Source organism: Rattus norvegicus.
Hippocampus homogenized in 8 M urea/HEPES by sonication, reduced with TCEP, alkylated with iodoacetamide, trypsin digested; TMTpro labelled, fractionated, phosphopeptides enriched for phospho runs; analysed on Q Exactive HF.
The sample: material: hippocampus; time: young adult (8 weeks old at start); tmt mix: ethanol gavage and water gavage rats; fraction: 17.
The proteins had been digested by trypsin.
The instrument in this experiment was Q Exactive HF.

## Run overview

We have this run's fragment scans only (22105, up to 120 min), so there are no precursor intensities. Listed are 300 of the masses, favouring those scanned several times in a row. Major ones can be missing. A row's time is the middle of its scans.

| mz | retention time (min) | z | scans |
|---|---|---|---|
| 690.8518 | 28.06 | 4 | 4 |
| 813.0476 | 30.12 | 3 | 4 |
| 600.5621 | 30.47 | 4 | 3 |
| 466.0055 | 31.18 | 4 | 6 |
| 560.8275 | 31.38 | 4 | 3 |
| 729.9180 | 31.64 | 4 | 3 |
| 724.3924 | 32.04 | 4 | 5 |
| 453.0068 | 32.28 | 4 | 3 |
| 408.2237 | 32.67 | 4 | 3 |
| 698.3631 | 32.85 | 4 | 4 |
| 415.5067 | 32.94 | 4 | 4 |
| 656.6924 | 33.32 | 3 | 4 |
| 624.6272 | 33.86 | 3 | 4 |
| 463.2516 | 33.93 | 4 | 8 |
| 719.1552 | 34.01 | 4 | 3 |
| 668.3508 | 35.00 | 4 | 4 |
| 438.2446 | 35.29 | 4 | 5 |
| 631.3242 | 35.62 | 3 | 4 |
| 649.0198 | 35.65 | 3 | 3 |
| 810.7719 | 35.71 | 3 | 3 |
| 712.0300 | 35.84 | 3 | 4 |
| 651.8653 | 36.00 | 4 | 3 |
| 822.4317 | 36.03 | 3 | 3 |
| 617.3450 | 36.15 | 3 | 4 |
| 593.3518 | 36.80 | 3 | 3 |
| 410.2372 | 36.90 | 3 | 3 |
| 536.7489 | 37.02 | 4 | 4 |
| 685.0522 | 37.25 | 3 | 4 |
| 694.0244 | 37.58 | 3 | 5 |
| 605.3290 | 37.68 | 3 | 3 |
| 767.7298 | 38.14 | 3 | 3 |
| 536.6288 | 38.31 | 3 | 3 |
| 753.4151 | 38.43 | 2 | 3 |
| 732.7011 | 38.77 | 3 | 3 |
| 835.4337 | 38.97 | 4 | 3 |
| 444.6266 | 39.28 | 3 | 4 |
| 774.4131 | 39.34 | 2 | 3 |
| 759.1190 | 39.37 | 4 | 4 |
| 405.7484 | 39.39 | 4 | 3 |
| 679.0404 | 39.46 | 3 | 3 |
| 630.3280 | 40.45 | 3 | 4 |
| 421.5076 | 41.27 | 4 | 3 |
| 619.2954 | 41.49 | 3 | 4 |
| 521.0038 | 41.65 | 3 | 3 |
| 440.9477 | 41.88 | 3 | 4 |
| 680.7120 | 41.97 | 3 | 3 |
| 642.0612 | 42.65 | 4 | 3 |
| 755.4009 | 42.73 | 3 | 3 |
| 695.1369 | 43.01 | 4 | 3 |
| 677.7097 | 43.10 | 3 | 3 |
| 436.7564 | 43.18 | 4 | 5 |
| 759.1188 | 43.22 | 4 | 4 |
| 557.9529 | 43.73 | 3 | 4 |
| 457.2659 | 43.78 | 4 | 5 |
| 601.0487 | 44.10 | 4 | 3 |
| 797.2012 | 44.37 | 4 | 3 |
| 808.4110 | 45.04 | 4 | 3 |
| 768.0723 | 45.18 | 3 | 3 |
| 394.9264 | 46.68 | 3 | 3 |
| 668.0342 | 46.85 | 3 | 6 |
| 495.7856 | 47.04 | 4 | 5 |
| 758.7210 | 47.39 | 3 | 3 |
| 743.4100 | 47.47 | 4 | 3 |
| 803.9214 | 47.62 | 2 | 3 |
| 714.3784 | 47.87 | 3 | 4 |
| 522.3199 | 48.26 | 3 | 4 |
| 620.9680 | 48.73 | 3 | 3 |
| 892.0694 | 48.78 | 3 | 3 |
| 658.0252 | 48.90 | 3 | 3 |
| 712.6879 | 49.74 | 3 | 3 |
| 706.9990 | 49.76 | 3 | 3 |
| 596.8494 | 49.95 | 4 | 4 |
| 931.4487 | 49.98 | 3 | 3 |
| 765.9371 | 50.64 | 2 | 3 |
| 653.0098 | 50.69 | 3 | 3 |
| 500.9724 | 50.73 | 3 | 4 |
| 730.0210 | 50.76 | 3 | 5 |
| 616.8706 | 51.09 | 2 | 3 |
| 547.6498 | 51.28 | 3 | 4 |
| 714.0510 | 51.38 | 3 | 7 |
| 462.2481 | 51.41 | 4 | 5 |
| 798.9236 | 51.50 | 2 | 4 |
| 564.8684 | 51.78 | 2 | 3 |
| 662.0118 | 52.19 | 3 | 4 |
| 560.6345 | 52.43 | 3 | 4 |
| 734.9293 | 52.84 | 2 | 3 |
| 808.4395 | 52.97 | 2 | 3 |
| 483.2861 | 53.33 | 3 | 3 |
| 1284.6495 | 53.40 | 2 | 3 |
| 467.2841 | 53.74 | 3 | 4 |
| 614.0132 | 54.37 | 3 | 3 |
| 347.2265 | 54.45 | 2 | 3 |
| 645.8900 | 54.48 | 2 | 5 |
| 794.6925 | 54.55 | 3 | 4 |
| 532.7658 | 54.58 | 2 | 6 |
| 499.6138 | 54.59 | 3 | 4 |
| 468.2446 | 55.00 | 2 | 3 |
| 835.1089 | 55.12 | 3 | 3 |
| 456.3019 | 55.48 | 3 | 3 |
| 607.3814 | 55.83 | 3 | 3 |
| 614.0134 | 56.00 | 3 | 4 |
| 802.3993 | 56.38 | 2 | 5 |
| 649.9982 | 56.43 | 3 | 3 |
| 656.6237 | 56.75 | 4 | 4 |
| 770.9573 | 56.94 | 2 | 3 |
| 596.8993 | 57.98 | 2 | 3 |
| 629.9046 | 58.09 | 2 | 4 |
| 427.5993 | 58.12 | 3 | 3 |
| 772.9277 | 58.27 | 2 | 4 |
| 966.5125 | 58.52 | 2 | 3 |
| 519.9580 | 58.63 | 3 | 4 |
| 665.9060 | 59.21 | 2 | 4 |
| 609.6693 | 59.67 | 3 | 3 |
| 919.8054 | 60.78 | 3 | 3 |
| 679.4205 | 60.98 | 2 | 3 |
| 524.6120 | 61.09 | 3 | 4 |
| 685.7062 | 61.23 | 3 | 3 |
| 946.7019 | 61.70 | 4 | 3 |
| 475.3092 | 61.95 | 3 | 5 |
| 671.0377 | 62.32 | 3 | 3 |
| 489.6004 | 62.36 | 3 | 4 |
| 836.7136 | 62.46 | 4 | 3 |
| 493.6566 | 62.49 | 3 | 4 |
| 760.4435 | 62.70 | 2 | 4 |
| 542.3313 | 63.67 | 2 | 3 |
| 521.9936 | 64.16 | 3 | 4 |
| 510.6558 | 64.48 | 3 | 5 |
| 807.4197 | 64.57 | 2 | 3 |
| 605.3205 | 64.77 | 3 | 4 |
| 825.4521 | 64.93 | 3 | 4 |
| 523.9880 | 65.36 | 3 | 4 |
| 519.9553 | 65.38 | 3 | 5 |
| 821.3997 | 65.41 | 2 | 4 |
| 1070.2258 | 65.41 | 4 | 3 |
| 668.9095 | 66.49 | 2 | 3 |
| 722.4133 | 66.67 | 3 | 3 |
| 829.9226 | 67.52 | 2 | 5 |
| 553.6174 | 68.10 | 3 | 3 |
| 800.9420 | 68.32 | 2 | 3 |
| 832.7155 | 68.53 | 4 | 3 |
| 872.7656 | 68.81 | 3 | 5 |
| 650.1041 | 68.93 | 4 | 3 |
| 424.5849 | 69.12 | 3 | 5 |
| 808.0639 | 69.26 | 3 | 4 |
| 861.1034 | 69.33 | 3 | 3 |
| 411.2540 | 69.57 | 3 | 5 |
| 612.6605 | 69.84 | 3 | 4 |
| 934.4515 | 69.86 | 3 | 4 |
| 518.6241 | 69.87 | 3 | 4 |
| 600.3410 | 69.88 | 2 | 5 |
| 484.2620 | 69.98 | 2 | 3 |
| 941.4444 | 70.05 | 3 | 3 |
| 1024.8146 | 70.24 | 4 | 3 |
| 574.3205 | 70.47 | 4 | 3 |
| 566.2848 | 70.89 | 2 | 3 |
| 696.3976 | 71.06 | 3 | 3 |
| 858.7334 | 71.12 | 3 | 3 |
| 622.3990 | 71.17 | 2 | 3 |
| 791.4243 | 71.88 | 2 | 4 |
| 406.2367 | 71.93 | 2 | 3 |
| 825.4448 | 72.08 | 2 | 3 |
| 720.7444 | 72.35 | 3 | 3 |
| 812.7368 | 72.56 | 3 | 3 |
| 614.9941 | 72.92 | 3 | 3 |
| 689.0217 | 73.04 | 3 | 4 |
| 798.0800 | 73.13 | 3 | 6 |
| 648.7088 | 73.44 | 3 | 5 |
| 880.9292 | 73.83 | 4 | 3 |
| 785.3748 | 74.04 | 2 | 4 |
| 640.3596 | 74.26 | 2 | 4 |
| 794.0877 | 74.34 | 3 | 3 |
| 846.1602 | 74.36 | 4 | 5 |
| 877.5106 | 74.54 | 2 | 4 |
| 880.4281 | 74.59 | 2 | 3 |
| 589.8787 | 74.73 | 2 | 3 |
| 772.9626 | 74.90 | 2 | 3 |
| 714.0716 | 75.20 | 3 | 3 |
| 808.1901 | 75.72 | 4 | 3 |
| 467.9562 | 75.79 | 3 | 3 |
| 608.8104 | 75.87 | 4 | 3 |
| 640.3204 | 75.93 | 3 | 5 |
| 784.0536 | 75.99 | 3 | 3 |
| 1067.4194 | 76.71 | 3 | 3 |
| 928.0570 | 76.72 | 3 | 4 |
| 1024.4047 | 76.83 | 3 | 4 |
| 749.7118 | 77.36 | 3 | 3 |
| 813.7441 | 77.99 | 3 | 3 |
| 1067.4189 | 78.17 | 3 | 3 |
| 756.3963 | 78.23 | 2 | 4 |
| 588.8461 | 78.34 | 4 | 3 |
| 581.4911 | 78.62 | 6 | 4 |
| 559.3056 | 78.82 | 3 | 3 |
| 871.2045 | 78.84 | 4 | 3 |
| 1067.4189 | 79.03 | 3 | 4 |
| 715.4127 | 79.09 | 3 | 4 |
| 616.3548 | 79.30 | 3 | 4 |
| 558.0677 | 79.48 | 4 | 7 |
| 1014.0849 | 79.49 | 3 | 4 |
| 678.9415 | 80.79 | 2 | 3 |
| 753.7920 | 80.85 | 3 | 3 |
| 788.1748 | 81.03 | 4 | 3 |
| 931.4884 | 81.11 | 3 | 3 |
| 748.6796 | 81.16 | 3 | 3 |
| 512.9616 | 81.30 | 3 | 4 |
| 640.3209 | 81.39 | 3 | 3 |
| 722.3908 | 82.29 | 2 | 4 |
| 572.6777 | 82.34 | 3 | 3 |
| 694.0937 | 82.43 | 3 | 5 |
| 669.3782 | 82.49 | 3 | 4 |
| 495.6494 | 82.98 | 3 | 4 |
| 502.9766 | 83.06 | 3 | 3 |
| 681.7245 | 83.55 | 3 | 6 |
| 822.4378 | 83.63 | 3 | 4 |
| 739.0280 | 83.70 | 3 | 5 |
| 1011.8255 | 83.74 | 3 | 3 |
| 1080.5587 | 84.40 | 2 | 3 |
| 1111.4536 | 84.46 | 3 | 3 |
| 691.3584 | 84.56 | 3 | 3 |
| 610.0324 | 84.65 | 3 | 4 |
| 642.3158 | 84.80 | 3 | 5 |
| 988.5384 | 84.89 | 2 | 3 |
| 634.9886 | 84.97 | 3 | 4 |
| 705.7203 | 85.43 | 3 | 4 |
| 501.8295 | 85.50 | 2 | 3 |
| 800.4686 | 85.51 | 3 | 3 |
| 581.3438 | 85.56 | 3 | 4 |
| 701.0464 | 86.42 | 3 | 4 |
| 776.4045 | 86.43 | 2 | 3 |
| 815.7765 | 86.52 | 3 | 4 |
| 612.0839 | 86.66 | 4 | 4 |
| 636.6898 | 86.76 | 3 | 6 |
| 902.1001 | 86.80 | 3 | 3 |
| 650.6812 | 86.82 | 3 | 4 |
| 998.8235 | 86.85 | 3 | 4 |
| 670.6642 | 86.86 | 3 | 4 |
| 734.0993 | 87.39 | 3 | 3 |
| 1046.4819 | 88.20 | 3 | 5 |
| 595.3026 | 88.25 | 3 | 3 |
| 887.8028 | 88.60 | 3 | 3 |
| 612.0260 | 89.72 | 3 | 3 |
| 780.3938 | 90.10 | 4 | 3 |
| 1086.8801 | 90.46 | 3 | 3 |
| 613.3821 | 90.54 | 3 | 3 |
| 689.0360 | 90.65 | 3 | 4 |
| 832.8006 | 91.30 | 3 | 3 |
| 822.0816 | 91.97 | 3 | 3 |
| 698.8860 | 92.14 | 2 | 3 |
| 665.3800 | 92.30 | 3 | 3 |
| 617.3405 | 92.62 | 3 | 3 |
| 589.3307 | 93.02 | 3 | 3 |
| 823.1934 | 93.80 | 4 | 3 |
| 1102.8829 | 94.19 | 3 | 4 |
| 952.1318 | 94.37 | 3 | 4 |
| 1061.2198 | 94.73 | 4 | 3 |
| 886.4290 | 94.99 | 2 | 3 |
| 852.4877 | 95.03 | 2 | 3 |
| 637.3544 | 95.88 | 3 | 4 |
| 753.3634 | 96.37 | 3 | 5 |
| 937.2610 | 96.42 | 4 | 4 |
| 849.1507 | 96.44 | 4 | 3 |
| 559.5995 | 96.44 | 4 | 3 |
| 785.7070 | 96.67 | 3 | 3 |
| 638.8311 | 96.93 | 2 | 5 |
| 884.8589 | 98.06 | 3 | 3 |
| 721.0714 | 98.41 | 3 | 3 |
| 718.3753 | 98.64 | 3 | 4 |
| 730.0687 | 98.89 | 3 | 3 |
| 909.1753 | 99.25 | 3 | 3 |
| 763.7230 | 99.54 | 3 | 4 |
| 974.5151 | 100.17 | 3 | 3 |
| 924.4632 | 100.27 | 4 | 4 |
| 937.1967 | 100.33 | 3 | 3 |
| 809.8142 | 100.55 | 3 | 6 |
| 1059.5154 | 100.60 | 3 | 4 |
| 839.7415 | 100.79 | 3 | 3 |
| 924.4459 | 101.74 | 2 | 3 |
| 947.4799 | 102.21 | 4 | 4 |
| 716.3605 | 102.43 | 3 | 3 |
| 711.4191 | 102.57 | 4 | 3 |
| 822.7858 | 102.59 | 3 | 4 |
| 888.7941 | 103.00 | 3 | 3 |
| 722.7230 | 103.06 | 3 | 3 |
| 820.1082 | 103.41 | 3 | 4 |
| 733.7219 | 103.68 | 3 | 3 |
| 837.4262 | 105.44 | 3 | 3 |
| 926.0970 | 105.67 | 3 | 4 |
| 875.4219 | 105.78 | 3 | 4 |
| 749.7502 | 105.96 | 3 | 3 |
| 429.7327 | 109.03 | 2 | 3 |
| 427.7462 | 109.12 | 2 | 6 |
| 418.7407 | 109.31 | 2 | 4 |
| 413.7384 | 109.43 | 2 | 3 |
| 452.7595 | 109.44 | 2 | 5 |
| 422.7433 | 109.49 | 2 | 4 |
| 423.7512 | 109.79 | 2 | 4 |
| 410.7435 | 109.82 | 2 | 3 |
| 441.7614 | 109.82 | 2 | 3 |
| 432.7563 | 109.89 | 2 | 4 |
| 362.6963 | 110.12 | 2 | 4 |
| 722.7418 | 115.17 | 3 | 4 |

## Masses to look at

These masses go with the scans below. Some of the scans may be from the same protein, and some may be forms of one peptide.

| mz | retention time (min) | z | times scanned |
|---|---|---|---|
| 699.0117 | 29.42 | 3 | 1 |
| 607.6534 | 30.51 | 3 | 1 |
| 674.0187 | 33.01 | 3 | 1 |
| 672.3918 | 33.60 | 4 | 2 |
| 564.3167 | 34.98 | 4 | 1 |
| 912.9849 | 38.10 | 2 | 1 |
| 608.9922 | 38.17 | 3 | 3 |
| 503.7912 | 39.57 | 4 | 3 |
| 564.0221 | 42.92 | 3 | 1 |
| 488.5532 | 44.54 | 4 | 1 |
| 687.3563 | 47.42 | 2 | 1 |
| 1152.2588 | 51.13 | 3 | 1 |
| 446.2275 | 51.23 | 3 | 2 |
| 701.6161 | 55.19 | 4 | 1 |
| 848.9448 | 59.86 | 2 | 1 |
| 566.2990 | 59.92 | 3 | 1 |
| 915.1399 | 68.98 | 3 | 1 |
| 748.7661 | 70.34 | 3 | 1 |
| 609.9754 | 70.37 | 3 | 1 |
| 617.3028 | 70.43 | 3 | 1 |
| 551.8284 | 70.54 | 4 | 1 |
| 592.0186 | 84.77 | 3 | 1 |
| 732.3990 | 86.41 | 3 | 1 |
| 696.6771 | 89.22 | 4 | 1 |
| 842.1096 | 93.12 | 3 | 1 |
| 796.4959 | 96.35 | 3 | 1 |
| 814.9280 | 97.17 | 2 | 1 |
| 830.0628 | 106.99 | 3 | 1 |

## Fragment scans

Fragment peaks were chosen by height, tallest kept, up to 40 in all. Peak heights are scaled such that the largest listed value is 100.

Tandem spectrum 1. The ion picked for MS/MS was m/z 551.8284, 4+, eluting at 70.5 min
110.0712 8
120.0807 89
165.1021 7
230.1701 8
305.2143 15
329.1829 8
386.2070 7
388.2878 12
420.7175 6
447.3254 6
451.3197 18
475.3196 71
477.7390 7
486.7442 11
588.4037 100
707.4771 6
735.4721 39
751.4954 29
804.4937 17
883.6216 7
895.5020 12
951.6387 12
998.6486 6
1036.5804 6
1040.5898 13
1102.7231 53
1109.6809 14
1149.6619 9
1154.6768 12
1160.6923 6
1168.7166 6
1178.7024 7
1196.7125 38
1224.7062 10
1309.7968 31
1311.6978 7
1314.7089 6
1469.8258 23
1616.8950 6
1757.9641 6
Ranked matches:
- (tmtpro)-AVLFC(cam)LSE(-h2o)DK(tmtpro)K(tmtpro) - 0.50
- (tmtpro)-AVLFC(cam)LS(-h2o)EDK(tmtpro)K(tmtpro) - 0.35
Too few site-determining ions to place the modification firmly.
Fragment annotation, assuming the first: {"b3": 588.4037, "F immonium": 120.0807, "b2": 475.3196, "b4": 735.4721, "y5": 1196.7125, "y6": 1309.7968, "y7": 1469.8258, "y1": 451.3197, "intact tag": 305.2143, "y4": 1109.6809, "b5": 895.5020, "y2": 883.6216, "y5-H2O": 1178.7024, "a4": 707.4771, "a2": 447.3254, "y8": 1616.8950, "y3": 998.6486}

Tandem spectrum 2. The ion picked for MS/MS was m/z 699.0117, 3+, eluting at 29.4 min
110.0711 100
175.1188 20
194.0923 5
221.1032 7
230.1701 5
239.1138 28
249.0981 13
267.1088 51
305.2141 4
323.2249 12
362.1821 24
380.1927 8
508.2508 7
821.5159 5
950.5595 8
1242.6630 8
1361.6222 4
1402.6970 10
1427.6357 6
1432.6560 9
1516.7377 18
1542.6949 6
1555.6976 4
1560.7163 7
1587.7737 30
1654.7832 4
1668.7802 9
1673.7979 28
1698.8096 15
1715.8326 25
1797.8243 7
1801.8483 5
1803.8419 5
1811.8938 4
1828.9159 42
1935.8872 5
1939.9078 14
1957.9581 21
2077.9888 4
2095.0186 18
Ranked matches:
- HELQANC(cam)YEEVK(tmtpro)DR - 0.99
Fragment annotation: {"H immonium": 110.0711, "b2": 267.1088, "y12": 1828.9159, "y10": 1587.7737, "a2": 239.1138, "y11": 1715.8326, "b3-H2O": 362.1821, "y13": 1957.9581, "y1": 175.1188, "p": 2095.0186, "y9": 1516.7377, "y11-NH3": 1698.8096, "b2-H2O": 249.0981, "y8": 1402.6970, "y5": 950.5595, "y7": 1242.6630, "b3": 380.1927, "b4": 508.2508, "y4": 821.5159, "y12-NH3": 1811.8938, "intact tag": 305.2141}

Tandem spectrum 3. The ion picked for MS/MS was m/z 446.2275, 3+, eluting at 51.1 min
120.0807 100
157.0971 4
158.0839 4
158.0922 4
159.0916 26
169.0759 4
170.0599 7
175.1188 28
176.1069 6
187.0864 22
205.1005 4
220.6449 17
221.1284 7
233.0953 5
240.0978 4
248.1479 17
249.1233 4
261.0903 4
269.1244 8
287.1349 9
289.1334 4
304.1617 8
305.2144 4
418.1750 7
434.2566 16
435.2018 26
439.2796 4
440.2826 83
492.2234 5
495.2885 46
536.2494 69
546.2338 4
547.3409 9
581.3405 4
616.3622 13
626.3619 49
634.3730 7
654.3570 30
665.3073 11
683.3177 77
Ranked matches:
- (tmtpro)-YWFTMER - 0.99
Fragment annotation: {"F immonium": 120.0807, "a1": 440.2826, "y5": 683.3177, "y4": 536.2494, "a2": 626.3619, "b2": 654.3570, "y1": 175.1188, "W immonium": 159.0916, "y3": 435.2018, "y5-H2O": 665.3073, "y2-NH3": 287.1349, "y2": 304.1617, "int(FT-CO)": 221.1284, "y3-NH3": 418.1750, "int(TM)": 233.0953, "int(TM-CO)": 205.1005, "int(FT)": 249.1233, "int(ME)": 261.0903, "y1-NH3": 158.0922, "intact tag": 305.2144}

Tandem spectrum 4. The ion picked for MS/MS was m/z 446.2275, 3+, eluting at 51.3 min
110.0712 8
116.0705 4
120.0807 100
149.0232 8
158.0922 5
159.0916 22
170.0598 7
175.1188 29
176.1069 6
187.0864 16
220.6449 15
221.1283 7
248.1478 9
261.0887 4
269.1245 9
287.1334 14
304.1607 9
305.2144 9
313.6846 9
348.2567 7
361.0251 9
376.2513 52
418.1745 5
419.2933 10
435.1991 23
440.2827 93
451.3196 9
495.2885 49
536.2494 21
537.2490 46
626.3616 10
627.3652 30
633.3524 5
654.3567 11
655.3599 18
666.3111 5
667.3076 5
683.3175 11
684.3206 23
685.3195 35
The same precursor as scan 3 and at about the same time. The peaks in common include that scan's b2, y1, y2, y3, y4 and y5.
Ranked matches:
- (tmtpro)-YWFTMER - 0.99
Fragment annotation: {"F immonium": 120.0807, "a1": 440.2827, "y1": 175.1188, "y3": 435.1991, "W immonium": 159.0916, "y4": 536.2494, "y2-NH3": 287.1334, "y5": 683.3175, "b2": 654.3567, "a2": 626.3616, "intact tag": 305.2144, "y2": 304.1607, "y1-NH3": 158.0922, "y3-NH3": 418.1745, "int(ME)": 261.0887}

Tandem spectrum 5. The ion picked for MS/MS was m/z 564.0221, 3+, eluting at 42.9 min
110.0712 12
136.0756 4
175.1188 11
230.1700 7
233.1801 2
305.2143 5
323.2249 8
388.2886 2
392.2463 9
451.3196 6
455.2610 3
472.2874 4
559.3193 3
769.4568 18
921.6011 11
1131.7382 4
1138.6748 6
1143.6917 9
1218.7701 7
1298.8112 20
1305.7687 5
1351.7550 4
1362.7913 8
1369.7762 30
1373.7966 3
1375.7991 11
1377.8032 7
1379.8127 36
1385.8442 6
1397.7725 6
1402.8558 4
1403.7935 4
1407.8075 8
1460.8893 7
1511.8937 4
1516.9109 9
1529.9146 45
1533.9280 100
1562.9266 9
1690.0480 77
Ranked matches:
- (tmtpro)-SPK(tmtpro)PLSPSLR - 0.99
Fragment annotation: {"p": 1690.0480, "y9": 1298.8112, "y7": 769.4568, "y1": 175.1188, "b3": 921.6011, "b1": 392.2463, "b6": 1218.7701, "intact tag": 305.2143, "b8": 1402.8558, "y4": 472.2874, "b5": 1131.7382, "y4-NH3": 455.2610, "y5": 559.3193}

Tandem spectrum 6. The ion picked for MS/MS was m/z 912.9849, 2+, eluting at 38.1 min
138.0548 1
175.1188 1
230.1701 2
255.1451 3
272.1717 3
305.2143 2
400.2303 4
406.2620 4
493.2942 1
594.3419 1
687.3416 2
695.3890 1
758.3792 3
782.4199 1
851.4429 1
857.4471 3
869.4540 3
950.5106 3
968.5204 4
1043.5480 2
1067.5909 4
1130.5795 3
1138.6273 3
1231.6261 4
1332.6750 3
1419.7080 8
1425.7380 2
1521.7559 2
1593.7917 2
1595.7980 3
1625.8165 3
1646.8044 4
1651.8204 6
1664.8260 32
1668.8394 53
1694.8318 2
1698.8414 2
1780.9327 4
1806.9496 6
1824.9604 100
Ranked matches:
- (tmtpro)-TSTTSSVVASAEQPR - 0.99
Fragment annotation: {"p": 1824.9604, "y14": 1419.7080, "b8": 1067.5909, "y12": 1231.6261, "b1": 406.2620, "b7": 968.5204, "y3": 400.2303, "y11": 1130.5795, "y8": 857.4471, "y2-NH3": 255.1451, "b6": 869.4540, "y13": 1332.6750, "y2": 272.1717, "b7-H2O": 950.5106, "b9": 1138.6273, "y7": 758.3792, "y10": 1043.5480, "b12": 1425.7380, "intact tag": 305.2143, "y6": 687.3416, "b4": 695.3890, "b6-H2O": 851.4429, "b2": 493.2942, "b3": 594.3419, "b5": 782.4199, "y1": 175.1188}

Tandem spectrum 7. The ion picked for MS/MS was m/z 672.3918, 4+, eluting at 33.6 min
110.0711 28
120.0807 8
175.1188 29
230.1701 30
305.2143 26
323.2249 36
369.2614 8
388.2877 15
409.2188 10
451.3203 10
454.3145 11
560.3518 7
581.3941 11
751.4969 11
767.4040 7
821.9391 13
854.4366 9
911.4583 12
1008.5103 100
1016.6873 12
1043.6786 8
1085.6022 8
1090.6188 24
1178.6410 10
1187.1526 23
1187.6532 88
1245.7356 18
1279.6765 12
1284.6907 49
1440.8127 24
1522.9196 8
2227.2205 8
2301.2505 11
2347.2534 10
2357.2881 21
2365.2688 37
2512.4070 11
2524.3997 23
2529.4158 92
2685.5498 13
Ranked matches:
- (tmtpro)-K(tmtpro)VAHSDK(tmtpro)PGSTSAVSFR - 0.99
Fragment annotation: {"y10": 1008.5103, "y1": 175.1188, "H immonium": 110.0711, "intact tag": 305.2143, "y11": 1440.8127, "y13(2+)": 821.9391, "y9": 911.4583, "b3(2+)": 454.3145, "y3": 409.2188, "y8": 854.4366, "b1(2+)": 369.2614, "F immonium": 120.0807, "y7": 767.4040, "b7(3+)": 560.3518}

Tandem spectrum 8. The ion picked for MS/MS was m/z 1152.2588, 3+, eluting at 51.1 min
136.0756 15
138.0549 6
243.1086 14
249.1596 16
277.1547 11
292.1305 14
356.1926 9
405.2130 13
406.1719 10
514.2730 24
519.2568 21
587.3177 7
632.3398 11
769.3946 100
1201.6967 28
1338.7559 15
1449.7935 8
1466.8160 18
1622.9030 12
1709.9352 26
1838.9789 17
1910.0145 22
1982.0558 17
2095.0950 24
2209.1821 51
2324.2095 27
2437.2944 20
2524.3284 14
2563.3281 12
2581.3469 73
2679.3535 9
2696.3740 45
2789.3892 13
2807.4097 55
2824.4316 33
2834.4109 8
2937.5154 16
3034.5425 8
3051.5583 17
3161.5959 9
Ranked matches:
- IYQNIQDGSLDLNAAESGVQHK(tmtpro)PSAPQGGR - 0.90
Fragment annotation: {"y8": 769.3946, "y9": 1201.6967, "y14": 1709.9352, "y18": 2095.0950, "y5": 514.2730, "y16": 1910.0145, "b4": 519.2568, "y11": 1466.8160, "y15": 1838.9789, "a2": 249.1596, "Y immonium": 136.0756, "y10": 1338.7559, "int(QN)": 243.1086, "int(YQ)": 292.1305, "b3": 405.2130, "y13": 1622.9030, "y23-NH3": 2563.3281, "b5": 632.3398, "b2": 277.1547, "int(YQN)": 406.1719, "int(QNI)": 356.1926, "y28-NH3": 3161.5959, "y11-NH3": 1449.7935}

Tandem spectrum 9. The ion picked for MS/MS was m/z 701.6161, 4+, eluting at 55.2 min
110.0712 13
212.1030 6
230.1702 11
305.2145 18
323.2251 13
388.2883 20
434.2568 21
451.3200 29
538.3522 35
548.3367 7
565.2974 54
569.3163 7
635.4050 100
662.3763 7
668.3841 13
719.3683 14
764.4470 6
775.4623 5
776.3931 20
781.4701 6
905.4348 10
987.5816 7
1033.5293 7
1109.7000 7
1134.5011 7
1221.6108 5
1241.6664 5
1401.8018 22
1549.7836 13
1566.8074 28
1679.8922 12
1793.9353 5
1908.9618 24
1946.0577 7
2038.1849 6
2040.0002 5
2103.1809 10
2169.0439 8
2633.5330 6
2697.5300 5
Ranked matches:
- (tmtpro)-EMPNENDK(tmtpro)LNDMEPSK(tmtpro) - 0.99
Fragment annotation: {"y3": 635.4050, "b2": 565.2974, "y2": 538.3522, "y1": 451.3200, "b8": 1566.8074, "b11": 1908.9618, "b1": 434.2568, "b4": 776.3931, "intact tag": 305.2145, "b8-NH3": 1549.7836, "b9": 1679.8922, "b5": 905.4348, "b13": 2169.0439, "b7": 1134.5011, "int(DK(tmtpro))": 548.3367, "int(NDK(tmtpro))": 662.3763, "y4": 764.4470, "int(PN)": 212.1030, "b10": 1793.9353, "b12": 2040.0002, "int(NDK(tmtpro)L)": 775.4623}

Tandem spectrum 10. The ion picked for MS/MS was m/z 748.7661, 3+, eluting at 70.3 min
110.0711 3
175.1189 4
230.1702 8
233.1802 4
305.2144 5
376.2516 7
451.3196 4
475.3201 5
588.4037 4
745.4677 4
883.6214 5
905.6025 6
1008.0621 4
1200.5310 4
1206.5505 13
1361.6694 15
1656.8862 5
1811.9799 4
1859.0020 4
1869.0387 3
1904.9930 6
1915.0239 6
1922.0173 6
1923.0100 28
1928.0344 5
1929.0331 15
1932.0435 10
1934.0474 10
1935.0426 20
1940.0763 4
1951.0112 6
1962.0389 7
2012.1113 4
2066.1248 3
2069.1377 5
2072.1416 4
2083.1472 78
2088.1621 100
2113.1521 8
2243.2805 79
Ranked matches:
- (tmtpro)-AVLFC(cam)LSEDK(tmtpro)K(tmtpro) and a sodium ion in place of a proton (+21.982 Da), position not fixed by the fragments - 0.40
Fragment annotation: {"b9": 1361.6694, "b1": 376.2516, "y2": 883.6214, "y8": 1656.8862, "intact tag": 305.2144, "b2": 475.3201, "y1": 451.3196, "b3": 588.4037, "y10": 1869.0387}

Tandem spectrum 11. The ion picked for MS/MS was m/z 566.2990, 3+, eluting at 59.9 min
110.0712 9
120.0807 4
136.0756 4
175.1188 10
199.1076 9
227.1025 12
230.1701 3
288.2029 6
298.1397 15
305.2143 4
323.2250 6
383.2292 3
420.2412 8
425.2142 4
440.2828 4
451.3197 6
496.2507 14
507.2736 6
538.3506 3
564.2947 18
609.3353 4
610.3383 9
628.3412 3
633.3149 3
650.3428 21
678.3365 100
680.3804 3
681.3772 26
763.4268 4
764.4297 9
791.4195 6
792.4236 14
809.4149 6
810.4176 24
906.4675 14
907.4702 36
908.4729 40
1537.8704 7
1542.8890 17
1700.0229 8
Ranked matches:
- (tmtpro)-DSGNIPEAIASYR - 0.99
Fragment annotation: {"b4": 678.3365, "a4": 650.3428, "b3": 564.2947, "int(PEA)": 298.1397, "y4": 496.2507, "y8": 906.4675, "y1": 175.1188, "b1": 420.2412, "y7": 809.4149, "b5": 791.4195, "b2": 507.2736, "a5": 763.4268, "y5": 609.3353, "y3": 425.2142, "intact tag": 305.2143, "Y immonium": 136.0756}

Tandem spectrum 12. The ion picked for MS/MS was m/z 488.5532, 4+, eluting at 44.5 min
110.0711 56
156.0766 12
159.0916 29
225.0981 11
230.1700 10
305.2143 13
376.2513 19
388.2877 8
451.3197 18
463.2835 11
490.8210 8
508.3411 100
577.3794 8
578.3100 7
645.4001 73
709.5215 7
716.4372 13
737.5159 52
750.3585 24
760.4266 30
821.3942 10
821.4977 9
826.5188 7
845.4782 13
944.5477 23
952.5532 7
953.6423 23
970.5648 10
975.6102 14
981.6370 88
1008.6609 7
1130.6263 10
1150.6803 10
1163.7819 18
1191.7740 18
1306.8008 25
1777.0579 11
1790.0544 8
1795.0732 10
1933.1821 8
Ranked matches:
- (tmtpro)-K(tmtpro)PFPIN(deam)HGK(tmtpro) - 0.99
Fragment annotation: {"y2": 508.3411, "b3": 981.6370, "y3": 645.4001, "H immonium": 110.0711, "b1": 737.5159, "y4": 760.4266, "b6": 1306.8008, "a3": 953.6423, "y1": 451.3197, "a5": 1163.7819, "b5": 1191.7740, "intact tag": 305.2143, "y6": 970.5648, "a1": 709.5215}

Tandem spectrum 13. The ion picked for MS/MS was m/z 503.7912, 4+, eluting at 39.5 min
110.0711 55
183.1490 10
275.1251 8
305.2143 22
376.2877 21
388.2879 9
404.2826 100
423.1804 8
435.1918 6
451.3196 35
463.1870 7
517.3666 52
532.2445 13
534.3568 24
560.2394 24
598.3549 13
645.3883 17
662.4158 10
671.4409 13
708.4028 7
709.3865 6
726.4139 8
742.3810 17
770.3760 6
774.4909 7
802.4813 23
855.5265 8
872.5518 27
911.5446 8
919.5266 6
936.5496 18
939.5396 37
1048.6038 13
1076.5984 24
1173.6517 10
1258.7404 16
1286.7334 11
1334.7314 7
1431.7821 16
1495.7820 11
Ranked matches:
- (tmtpro)-VLPGMHHPIQM(ox)K(tmtpro) - 0.99
Fragment annotation: {"b1": 404.2826, "H immonium": 110.0711, "b2": 517.3666, "b6": 939.5396, "y1": 451.3196, "y5-CH4SO": 872.5518, "b7": 1076.5984, "int(PGMHH)": 560.2394, "y2-CH4SO": 534.3568, "b5": 802.4813, "intact tag": 305.2143, "a1": 376.2877, "y5": 936.5496, "a9": 1258.7404, "y10-CH4SO": 1431.7821, "b4": 671.4409, "y2": 598.3549, "a7": 1048.6038, "b9": 1286.7334, "y10": 1495.7820, "y3-CH4SO": 662.4158, "b8": 1173.6517, "int(HH)": 275.1251, "a6": 911.5446, "y3": 726.4139, "int(PGMH)": 423.1804, "y3-H2O": 708.4028, "a5": 774.4909, "int(GMHH)": 463.1870, "y9-CH4SO": 1334.7314, "y3-NH3": 709.3865, "y5-NH3": 919.5266}

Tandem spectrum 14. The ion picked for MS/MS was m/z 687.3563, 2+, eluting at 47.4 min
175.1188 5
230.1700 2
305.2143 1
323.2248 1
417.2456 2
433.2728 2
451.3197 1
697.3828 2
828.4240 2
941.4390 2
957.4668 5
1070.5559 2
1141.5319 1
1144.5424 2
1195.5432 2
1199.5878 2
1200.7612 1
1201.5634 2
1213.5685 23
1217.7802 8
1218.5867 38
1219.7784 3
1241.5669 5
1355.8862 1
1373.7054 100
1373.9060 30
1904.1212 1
Ranked matches:
- (tmtpro)-QYTMELER - 0.90
Fragment annotation: {"p": 1373.7054, "y1": 175.1188, "b5": 957.4668, "y7": 941.4390, "b7": 1199.5878, "y3": 417.2456, "b1": 433.2728, "b3": 697.3828, "b4": 828.4240, "b6": 1070.5559, "intact tag": 305.2143}

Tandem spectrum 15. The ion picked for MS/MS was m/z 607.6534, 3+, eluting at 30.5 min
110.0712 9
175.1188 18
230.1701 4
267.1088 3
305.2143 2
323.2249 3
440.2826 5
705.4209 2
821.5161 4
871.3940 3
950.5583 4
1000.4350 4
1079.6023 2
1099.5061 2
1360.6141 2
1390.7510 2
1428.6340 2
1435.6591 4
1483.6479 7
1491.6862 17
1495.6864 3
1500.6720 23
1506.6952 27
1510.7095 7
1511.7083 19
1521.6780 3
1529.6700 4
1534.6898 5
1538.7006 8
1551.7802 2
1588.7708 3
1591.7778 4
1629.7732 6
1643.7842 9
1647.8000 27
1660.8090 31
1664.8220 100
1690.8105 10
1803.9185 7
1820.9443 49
Compared with scan 2, this peptide measures about 274.07 Da lighter. The peaks in common include that scan's y1, y4 and y5.
Ranked matches:
- (tmtpro)-NC(cam)YEEVK(tmtpro)DR - 0.90
Fragment annotation: {"p": 1820.9443, "y1": 175.1188, "y4": 821.5161, "y5": 950.5583, "b5": 1000.4350, "b4": 871.3940, "y6": 1079.6023, "b6": 1099.5061, "intact tag": 305.2143, "y3-NH3": 705.4209}

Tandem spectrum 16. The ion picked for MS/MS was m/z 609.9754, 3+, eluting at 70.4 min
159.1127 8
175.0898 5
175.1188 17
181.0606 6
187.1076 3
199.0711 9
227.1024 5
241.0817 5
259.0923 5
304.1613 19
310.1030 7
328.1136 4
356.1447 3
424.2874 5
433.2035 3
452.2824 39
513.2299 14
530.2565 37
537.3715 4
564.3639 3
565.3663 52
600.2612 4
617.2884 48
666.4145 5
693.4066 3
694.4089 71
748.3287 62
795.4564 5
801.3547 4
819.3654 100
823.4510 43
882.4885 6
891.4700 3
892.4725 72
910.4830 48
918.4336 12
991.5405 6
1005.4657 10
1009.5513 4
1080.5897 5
Ranked matches:
- (tmtpro)-FLEESVAMSPEER - 0.99
Fragment annotation: {"y7": 819.3654, "b5-H2O": 892.4725, "b3": 694.4089, "y6": 748.3287, "b2": 565.3663, "b5": 910.4830, "y5": 617.2884, "b4": 823.4510, "b1": 452.2824, "y4": 530.2565, "y2": 304.1613, "y1": 175.1188, "y4-NH3": 513.2299, "y8": 918.4336, "y9": 1005.4657, "int(SV-CO)": 159.1127, "b6-H2O": 991.5405, "a5": 882.4885, "a4": 795.4564, "int(PE)": 227.1024, "int(EE-H2O)": 241.0817, "b7": 1080.5897, "a1": 424.2874, "int(EE)": 259.0923, "a3": 666.4145, "b6": 1009.5513, "y5-NH3": 600.2612, "y7-H2O": 801.3547, "a2": 537.3715, "int(PEE)": 356.1447, "y3": 433.2035, "int(SV)": 187.1076}

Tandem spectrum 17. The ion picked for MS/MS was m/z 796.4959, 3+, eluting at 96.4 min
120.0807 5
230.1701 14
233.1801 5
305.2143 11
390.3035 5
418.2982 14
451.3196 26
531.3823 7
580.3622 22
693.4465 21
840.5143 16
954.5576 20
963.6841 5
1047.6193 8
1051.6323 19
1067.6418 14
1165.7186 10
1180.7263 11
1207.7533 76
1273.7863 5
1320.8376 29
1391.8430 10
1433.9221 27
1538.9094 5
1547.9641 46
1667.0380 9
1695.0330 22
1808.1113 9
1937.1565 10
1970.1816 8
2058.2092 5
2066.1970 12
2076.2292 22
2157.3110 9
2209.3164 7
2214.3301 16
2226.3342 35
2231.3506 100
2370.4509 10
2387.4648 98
Ranked matches:
- (tmtpro)-ILK(tmtpro)EDILNFLEK(tmtpro) - 0.99
Fragment annotation: {"p": 2387.4648, "b5": 1207.7533, "b8": 1547.9641, "b6": 1320.8376, "b7": 1433.9221, "y1": 451.3196, "y2": 580.3622, "b9": 1695.0330, "y3": 693.4465, "y5": 954.5576, "y4": 840.5143, "b1": 418.2982, "y6": 1067.6418, "y7": 1180.7263, "intact tag": 305.2143, "b11": 1937.1565, "a9": 1667.0380, "b10": 1808.1113, "y11": 1970.1816, "b2": 531.3823, "F immonium": 120.0807, "b3": 963.6841, "a1": 390.3035}

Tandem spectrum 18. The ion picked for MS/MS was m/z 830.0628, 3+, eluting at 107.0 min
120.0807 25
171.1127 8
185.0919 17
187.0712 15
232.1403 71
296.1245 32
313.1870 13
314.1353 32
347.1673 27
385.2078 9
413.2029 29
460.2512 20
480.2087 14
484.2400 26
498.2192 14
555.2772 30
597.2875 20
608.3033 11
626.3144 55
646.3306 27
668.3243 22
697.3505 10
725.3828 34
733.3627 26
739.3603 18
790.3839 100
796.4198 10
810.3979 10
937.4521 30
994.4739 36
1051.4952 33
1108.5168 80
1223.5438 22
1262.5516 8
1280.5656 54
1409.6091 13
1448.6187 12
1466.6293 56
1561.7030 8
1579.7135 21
Ranked matches:
- (ac)-AAPSEVAAAVLGEGDGGGFGSWLDGR - 0.99
Fragment annotation: {"y7": 790.3839, "y11": 1108.5168, "y2": 232.1403, "y15": 1466.6293, "y13": 1280.5656, "y9": 994.4739, "y10": 1051.4952, "int(PSE)": 314.1353, "int(PSE-H2O)": 296.1245, "int(PSEVAA)": 555.2772, "y8": 937.4521, "int(PSEV)": 413.2029, "y3": 347.1673, "y5": 646.3306, "y6": 733.3627, "int(PSEVA)": 484.2400, "F immonium": 120.0807, "y12": 1223.5438, "b7": 668.3243, "y16": 1579.7135, "y4": 460.2512, "b6": 597.2875, "b8": 739.3603, "b2": 185.0919, "int(GE)": 187.0712, "b5-H2O": 480.2087, "b5": 498.2192, "y14": 1409.6091, "int(VAAA)": 313.1870, "y15-H2O": 1448.6187, "b9": 810.3979, "int(VA)": 171.1127, "y16-H2O": 1561.7030, "y13-H2O": 1262.5516}

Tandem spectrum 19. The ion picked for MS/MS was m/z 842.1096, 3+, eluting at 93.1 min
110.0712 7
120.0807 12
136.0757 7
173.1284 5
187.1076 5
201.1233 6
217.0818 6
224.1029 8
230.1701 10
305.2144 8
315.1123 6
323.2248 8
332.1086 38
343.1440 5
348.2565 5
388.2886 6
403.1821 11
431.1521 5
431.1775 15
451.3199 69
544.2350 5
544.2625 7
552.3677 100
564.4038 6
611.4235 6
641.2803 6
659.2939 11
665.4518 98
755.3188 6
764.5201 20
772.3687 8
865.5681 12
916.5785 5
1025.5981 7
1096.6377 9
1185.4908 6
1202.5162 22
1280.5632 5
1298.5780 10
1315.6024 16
Ranked matches:
- TDDVLDLNNSDLIAC(cam)TVITK(tmtpro) - 0.99
Fragment annotation: {"y2": 552.3677, "y3": 665.4518, "y1": 451.3199, "b3": 332.1086, "b11": 1202.5162, "y4": 764.5201, "b12": 1315.6024, "b4": 431.1775, "y5": 865.5681, "a4": 403.1821, "b6": 659.2939, "b12-NH3": 1298.5780, "y7": 1096.6377, "intact tag": 305.2144, "b7": 772.3687, "y6": 1025.5981, "b5": 544.2625, "b2": 217.0818, "int(TV)": 201.1233, "b11-NH3": 1185.4908, "b6-H2O": 641.2803, "int(TV-CO)": 173.1284, "int(NNSD)": 431.1521}

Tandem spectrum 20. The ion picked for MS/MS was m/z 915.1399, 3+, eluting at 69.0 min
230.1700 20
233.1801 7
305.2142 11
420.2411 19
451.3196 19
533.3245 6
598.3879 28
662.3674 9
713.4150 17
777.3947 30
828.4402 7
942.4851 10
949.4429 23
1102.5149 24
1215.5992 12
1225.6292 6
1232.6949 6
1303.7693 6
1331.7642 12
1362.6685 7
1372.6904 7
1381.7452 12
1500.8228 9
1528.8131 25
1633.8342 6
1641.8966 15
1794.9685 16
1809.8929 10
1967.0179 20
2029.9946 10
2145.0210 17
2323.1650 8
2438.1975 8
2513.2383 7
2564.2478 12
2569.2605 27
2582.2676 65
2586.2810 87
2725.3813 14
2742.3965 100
Ranked matches:
- (tmtpro)-DIEDGDK(tmtpro)FIC(cam)NDDFK(tmtpro) - 0.99
Fragment annotation: {"b4": 777.3947, "y2": 598.3879, "b8": 1528.8131, "y6": 1102.5149, "b6": 949.4429, "y11": 1967.0179, "b1": 420.2411, "y1": 451.3196, "y3": 713.4150, "y9": 1794.9685, "b9": 1641.8966, "b7": 1381.7452, "y7": 1215.5992, "intact tag": 305.2142, "y5": 942.4851, "a8": 1500.8228, "b3": 662.3674, "y8": 1362.6685, "y4": 828.4402, "b2": 533.3245}

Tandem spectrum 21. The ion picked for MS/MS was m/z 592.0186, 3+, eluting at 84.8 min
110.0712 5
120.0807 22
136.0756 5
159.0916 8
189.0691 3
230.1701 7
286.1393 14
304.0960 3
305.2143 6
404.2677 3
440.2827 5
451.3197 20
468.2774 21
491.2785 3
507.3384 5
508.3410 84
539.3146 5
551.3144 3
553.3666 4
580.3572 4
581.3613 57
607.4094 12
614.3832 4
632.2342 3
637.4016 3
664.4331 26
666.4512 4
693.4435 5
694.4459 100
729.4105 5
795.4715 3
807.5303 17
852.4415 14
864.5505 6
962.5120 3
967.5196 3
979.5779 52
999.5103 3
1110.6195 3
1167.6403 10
Ranked matches:
- (tmtpro)-YIIIGDMGVGK(tmtpro) - 0.99
Fragment annotation: {"b3": 694.4459, "y2": 508.3410, "b2": 581.3613, "b6": 979.5779, "y4": 664.4331, "b1": 468.2774, "y1": 451.3197, "b4": 807.5303, "int(IGD)": 286.1393, "y3": 607.4094, "b8": 1167.6403, "intact tag": 305.2143, "b5": 864.5505, "a1": 440.2827, "Y immonium": 136.0756, "a3": 666.4512, "a2": 553.3666, "int(GDM)": 304.0960, "int(MG)": 189.0691, "b7": 1110.6195, "y7": 967.5196, "y5": 795.4715}

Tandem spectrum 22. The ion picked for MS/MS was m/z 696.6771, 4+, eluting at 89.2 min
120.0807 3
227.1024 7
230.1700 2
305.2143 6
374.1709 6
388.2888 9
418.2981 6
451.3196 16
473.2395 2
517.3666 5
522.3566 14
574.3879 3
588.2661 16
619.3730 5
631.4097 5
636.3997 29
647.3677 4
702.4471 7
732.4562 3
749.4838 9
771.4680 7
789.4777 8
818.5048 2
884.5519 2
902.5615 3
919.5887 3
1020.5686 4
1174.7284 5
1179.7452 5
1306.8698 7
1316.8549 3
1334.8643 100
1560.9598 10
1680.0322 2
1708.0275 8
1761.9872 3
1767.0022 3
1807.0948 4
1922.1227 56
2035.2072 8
Ranked matches: no peptide assigned

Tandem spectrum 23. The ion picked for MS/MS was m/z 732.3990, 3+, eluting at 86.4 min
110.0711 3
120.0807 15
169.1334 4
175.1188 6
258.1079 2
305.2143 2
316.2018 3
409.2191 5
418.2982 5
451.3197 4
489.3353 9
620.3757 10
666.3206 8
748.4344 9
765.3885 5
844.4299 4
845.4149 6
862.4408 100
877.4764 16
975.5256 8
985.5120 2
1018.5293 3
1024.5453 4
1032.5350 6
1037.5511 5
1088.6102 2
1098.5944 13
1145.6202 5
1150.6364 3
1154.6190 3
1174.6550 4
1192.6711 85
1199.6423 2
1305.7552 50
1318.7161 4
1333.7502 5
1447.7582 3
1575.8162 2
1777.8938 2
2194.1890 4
Ranked matches:
- (tmtpro)-LAMQEVMILPVGAESFR - 0.75
Fragment annotation: {"y8": 862.4408, "a9": 1305.7552, "b5": 877.4764, "F immonium": 120.0807, "b3": 620.3757, "b2": 489.3353, "b4": 748.4344, "y9": 975.5256, "y6": 666.3206, "y1": 175.1188, "y8-NH3": 845.4149, "b9": 1333.7502, "y7": 765.3885, "b1": 418.2982, "y3": 409.2191, "y12": 1318.7161, "y8-H2O": 844.4299, "y13": 1447.7582, "y10": 1088.6102, "y16": 1777.8938, "intact tag": 305.2143, "int(QE)": 258.1079, "y14": 1575.8162}

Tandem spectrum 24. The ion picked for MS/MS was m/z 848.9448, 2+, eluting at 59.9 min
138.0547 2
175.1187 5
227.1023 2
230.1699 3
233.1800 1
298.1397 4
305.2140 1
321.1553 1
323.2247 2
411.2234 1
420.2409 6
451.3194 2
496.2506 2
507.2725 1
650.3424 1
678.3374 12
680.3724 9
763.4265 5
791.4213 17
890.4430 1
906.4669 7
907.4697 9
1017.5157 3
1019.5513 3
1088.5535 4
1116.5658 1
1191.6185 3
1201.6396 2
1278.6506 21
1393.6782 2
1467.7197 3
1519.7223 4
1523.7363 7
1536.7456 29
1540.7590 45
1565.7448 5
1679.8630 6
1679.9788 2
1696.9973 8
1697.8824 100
Same neutral mass as scan 11, at another charge and at about the same time. Recurring here: that scan's b1, b2, b4, b5, y1, y4 and y8.
Ranked matches:
- (tmtpro)-DSGNIPEAIASYR - 0.99
Fragment annotation: {"b5": 791.4213, "b4": 678.3374, "y6": 680.3724, "y8": 906.4669, "b1": 420.2409, "y1": 175.1187, "a5": 763.4265, "b8": 1088.5535, "int(PEA)": 298.1397, "b7": 1017.5157, "y9": 1019.5513, "y4": 496.2506, "b9": 1201.6396, "intact tag": 305.2140, "int(IPEA)": 411.2234, "a4": 650.3424, "y2-NH3": 321.1553, "y10-NH3": 1116.5658, "b2": 507.2725}

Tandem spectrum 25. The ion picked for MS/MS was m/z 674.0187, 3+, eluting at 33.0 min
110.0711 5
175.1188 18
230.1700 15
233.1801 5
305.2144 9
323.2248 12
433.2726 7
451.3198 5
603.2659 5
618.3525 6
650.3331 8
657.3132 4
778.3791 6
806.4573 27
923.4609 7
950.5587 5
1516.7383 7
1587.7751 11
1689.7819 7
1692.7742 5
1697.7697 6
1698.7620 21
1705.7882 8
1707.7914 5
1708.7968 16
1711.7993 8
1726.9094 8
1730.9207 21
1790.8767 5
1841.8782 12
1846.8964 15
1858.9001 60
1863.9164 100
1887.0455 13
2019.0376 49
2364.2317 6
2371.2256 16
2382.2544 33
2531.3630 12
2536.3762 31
Against scan 2, this peptide measures about 74.98 Da lighter. Recurring here: scan 2's y1, y5, y9 and y10. Moved by the same mass: scan 2's b4 to 433.2726 (b1 here).
Ranked matches:
- (tmtpro)-QANC(cam)YEEVK(tmtpro)DR - 0.90
Fragment annotation: {"y1": 175.1188, "y10": 1587.7751, "intact tag": 305.2144, "y9": 1516.7383, "b10(2+)": 923.4609, "b1": 433.2726, "b3": 618.3525, "b4": 778.3791, "y5": 950.5587}

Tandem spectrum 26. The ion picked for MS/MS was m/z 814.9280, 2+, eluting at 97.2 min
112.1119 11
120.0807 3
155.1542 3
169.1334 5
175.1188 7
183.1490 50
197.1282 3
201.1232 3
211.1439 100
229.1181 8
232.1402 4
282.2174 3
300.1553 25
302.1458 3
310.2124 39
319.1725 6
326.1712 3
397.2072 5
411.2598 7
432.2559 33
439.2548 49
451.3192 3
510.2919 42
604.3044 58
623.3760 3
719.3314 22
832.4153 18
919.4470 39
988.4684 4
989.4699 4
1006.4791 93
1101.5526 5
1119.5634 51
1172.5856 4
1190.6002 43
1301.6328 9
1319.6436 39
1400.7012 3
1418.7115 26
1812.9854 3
Ranked matches: no peptide assigned

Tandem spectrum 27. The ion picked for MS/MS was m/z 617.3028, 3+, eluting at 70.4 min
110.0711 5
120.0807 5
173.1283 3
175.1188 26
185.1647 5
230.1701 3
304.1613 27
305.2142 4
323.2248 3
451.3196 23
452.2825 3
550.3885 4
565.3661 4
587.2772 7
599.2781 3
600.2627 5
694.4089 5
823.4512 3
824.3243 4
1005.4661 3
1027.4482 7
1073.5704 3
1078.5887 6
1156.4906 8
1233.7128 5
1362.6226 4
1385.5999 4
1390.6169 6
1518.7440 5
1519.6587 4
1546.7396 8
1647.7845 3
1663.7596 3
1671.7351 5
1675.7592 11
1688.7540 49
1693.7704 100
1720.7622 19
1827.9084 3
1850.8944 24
Compared with scan 16, this peptide measures about 21.98 Da heavier. Recurring here: that scan's b1, b2, b3, y1, y2 and y9.
Ranked matches:
- (tmtpro)-FLEESVAMSPEER plus a sodium ion in place of a proton (+21.982 Da), site not determined - 0.90
Fragment annotation: {"y2": 304.1613, "y1": 175.1188, "b11": 1546.7396, "y10": 1156.4906, "a11": 1518.7440, "F immonium": 120.0807, "y5-NH3": 600.2627, "b3": 694.4089, "b2": 565.3661, "intact tag": 305.2142, "y9": 1005.4661, "y5-H2O": 599.2781, "b1": 452.2825}

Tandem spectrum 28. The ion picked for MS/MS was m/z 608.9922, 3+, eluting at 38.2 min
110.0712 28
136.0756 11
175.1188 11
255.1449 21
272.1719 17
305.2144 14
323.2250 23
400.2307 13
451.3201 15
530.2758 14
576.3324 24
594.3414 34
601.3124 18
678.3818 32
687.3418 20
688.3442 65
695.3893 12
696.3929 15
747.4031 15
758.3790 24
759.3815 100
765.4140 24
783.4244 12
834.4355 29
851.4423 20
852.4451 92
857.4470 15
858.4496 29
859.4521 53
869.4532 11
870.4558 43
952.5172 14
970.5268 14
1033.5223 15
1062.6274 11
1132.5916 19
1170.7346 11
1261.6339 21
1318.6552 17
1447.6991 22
Same neutral mass as scan 6, at another charge and at about the same time. Recurring here: scan 6's b4, b6, y1, y2, y3, y6, y7 and y8.
Ranked matches:
- (tmtpro)-TSTTSSVVASAEQPR - 0.99
Fragment annotation: {"b3": 594.3414, "y7": 758.3790, "b3-H2O": 576.3324, "y2-NH3": 255.1449, "y6": 687.3418, "b6-H2O": 851.4423, "y2": 272.1719, "y8": 857.4470, "intact tag": 305.2144, "y3": 400.2307, "b4": 695.3893, "y1": 175.1188, "b6": 869.4532}

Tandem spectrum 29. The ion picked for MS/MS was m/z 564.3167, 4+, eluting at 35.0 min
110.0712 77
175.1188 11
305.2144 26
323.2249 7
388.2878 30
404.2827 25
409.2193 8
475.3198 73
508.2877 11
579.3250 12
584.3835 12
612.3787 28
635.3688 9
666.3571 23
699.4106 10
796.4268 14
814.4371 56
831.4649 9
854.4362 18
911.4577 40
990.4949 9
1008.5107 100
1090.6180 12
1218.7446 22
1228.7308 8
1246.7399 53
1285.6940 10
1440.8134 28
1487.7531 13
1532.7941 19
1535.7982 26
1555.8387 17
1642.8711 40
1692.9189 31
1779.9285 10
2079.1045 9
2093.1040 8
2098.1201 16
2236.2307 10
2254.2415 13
Against scan 7, the neutral mass is about 432.30 Da lighter. The peaks in common include that scan's y1, y3, y8, y9, y10 and y11.
Ranked matches:
- (tmtpro)-VAHSDK(tmtpro)PGSTSAVSFR - 0.99
Fragment annotation: {"y10": 1008.5107, "H immonium": 110.0712, "b2": 475.3198, "b5": 814.4371, "b6": 1246.7399, "y9": 911.4577, "y13": 1642.8711, "b3": 612.3787, "y11": 1440.8134, "intact tag": 305.2144, "b1": 404.2827, "y6": 666.3571, "a6": 1218.7446, "y8": 854.4362, "y12": 1555.8387, "b5-H2O": 796.4268, "p": 2254.2415, "y5": 579.3250, "a3": 584.3835, "y1": 175.1188, "y4": 508.2877, "b4": 699.4106, "y14": 1779.9285, "y10-H2O": 990.4949, "int(SDK(tmtpro))": 635.3688, "y3": 409.2193, "b6-H2O": 1228.7308}

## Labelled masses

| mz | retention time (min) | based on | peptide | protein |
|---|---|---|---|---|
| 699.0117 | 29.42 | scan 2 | HELQANC(cam)YEEVK(tmtpro)DR | Cfl1 |
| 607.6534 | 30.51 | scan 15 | (tmtpro)-NC(cam)YEEVK(tmtpro)DR | Cfl1 |
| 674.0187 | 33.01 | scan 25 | (tmtpro)-QANC(cam)YEEVK(tmtpro)DR | Cfl1 |
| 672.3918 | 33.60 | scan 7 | (tmtpro)-K(tmtpro)VAHSDK(tmtpro)PGSTSAVSFR | Vapa |
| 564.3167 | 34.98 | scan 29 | (tmtpro)-VAHSDK(tmtpro)PGSTSAVSFR | Vapa |
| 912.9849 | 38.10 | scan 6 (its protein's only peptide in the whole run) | (tmtpro)-TSTTSSVVASAEQPR | Ppp1r2 (rests on one peptide) |
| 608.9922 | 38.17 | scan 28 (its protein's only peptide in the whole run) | (tmtpro)-TSTTSSVVASAEQPR | Ppp1r2 (rests on one peptide) |
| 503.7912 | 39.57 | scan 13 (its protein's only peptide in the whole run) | (tmtpro)-VLPGMHHPIQM(ox)K(tmtpro) | Celf1 (rests on one peptide) |
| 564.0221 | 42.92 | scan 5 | (tmtpro)-SPK(tmtpro)PLSPSLR | Lima1 |
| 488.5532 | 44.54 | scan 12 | (tmtpro)-K(tmtpro)PFPIN(deam)HGK(tmtpro) | Uchl3 |
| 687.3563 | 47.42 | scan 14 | (tmtpro)-QYTMELER | Ogt |
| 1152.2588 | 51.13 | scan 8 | IYQNIQDGSLDLNAAESGVQHK(tmtpro)PSAPQGGR | Rab14 |
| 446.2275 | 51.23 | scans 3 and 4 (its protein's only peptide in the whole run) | (tmtpro)-YWFTMER | Atp6ap1 (rests on one peptide) |
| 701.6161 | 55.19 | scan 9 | (tmtpro)-EMPNENDK(tmtpro)LNDMEPSK(tmtpro) | Vapa |
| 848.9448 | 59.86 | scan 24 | (tmtpro)-DSGNIPEAIASYR | Ogt |
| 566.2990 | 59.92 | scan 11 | (tmtpro)-DSGNIPEAIASYR | Ogt |
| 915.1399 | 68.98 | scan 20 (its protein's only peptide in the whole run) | (tmtpro)-DIEDGDK(tmtpro)FIC(cam)NDDFK(tmtpro) | Cul4b (rests on one peptide) |
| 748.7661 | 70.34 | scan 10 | (tmtpro)-AVLFC(cam)LSEDK(tmtpro)K(tmtpro) plus a sodium ion in place of a proton (+21.982 Da), site not determined (only a guess) | Cfl1, if the peptide is right |
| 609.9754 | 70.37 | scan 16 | (tmtpro)-FLEESVAMSPEER | Uchl3 |
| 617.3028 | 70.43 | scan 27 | (tmtpro)-FLEESVAMSPEER with a sodium ion in place of a proton (+21.982 Da); the site is not settled | Uchl3 |
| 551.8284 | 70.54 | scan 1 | (tmtpro)-AVLFC(cam)LSE(-h2o)DK(tmtpro)K(tmtpro) (site uncertain) | Cfl1 |
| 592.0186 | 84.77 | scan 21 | (tmtpro)-YIIIGDMGVGK(tmtpro) | Rab14 |
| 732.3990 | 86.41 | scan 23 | (tmtpro)-LAMQEVMILPVGAESFR (uncertain) | - |
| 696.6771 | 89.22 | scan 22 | unassigned | - |
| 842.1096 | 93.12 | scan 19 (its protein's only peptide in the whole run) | TDDVLDLNNSDLIAC(cam)TVITK(tmtpro) | Clec16a (rests on one peptide) |
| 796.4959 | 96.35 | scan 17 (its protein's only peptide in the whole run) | (tmtpro)-ILK(tmtpro)EDILNFLEK(tmtpro) | Dbt (rests on one peptide) |
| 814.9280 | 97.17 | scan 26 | unassigned | - |
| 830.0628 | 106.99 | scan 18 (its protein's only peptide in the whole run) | (ac)-AAPSEVAAAVLGEGDGGGFGSWLDGR | Ccdc43 (rests on one peptide) |

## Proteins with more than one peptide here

- Scans 1, 2, 15 and 25: 4 peptides of Cofilin-1 (Cfl1, P45592). These scans cover residues 35-45 and 133-146 of its 166 residues. Scan 10 may belong here too.
- Scans 7, 9 and 29: 3 peptides of Vesicle-associated membrane protein-associated protein A (Vapa, Q9Z270). These scans cover residues 131-146 and 205-221 of its 249 residues.
- Scans 8 and 21: 2 peptides of Ras-related protein Rab-14 (Rab14, P61107). These scans cover residues 14-24 and 172-201 of its 215 residues.
- Scans 11, 14 and 24: 2 peptides of UDP-N-acetylglucosamine--peptide N-acetylglucosaminyltransferase 110 kDa subunit (Ogt, P56558). These scans cover residues 431-443 and 1001-1008 of its 1036 residues.
- Scans 12, 16 and 27: 2 peptides of Ubiquitin carboxyl-terminal hydrolase isozyme L3 (Uchl3, Q91Y78). These scans cover residues 122-134 and 187-195 of its 230 residues.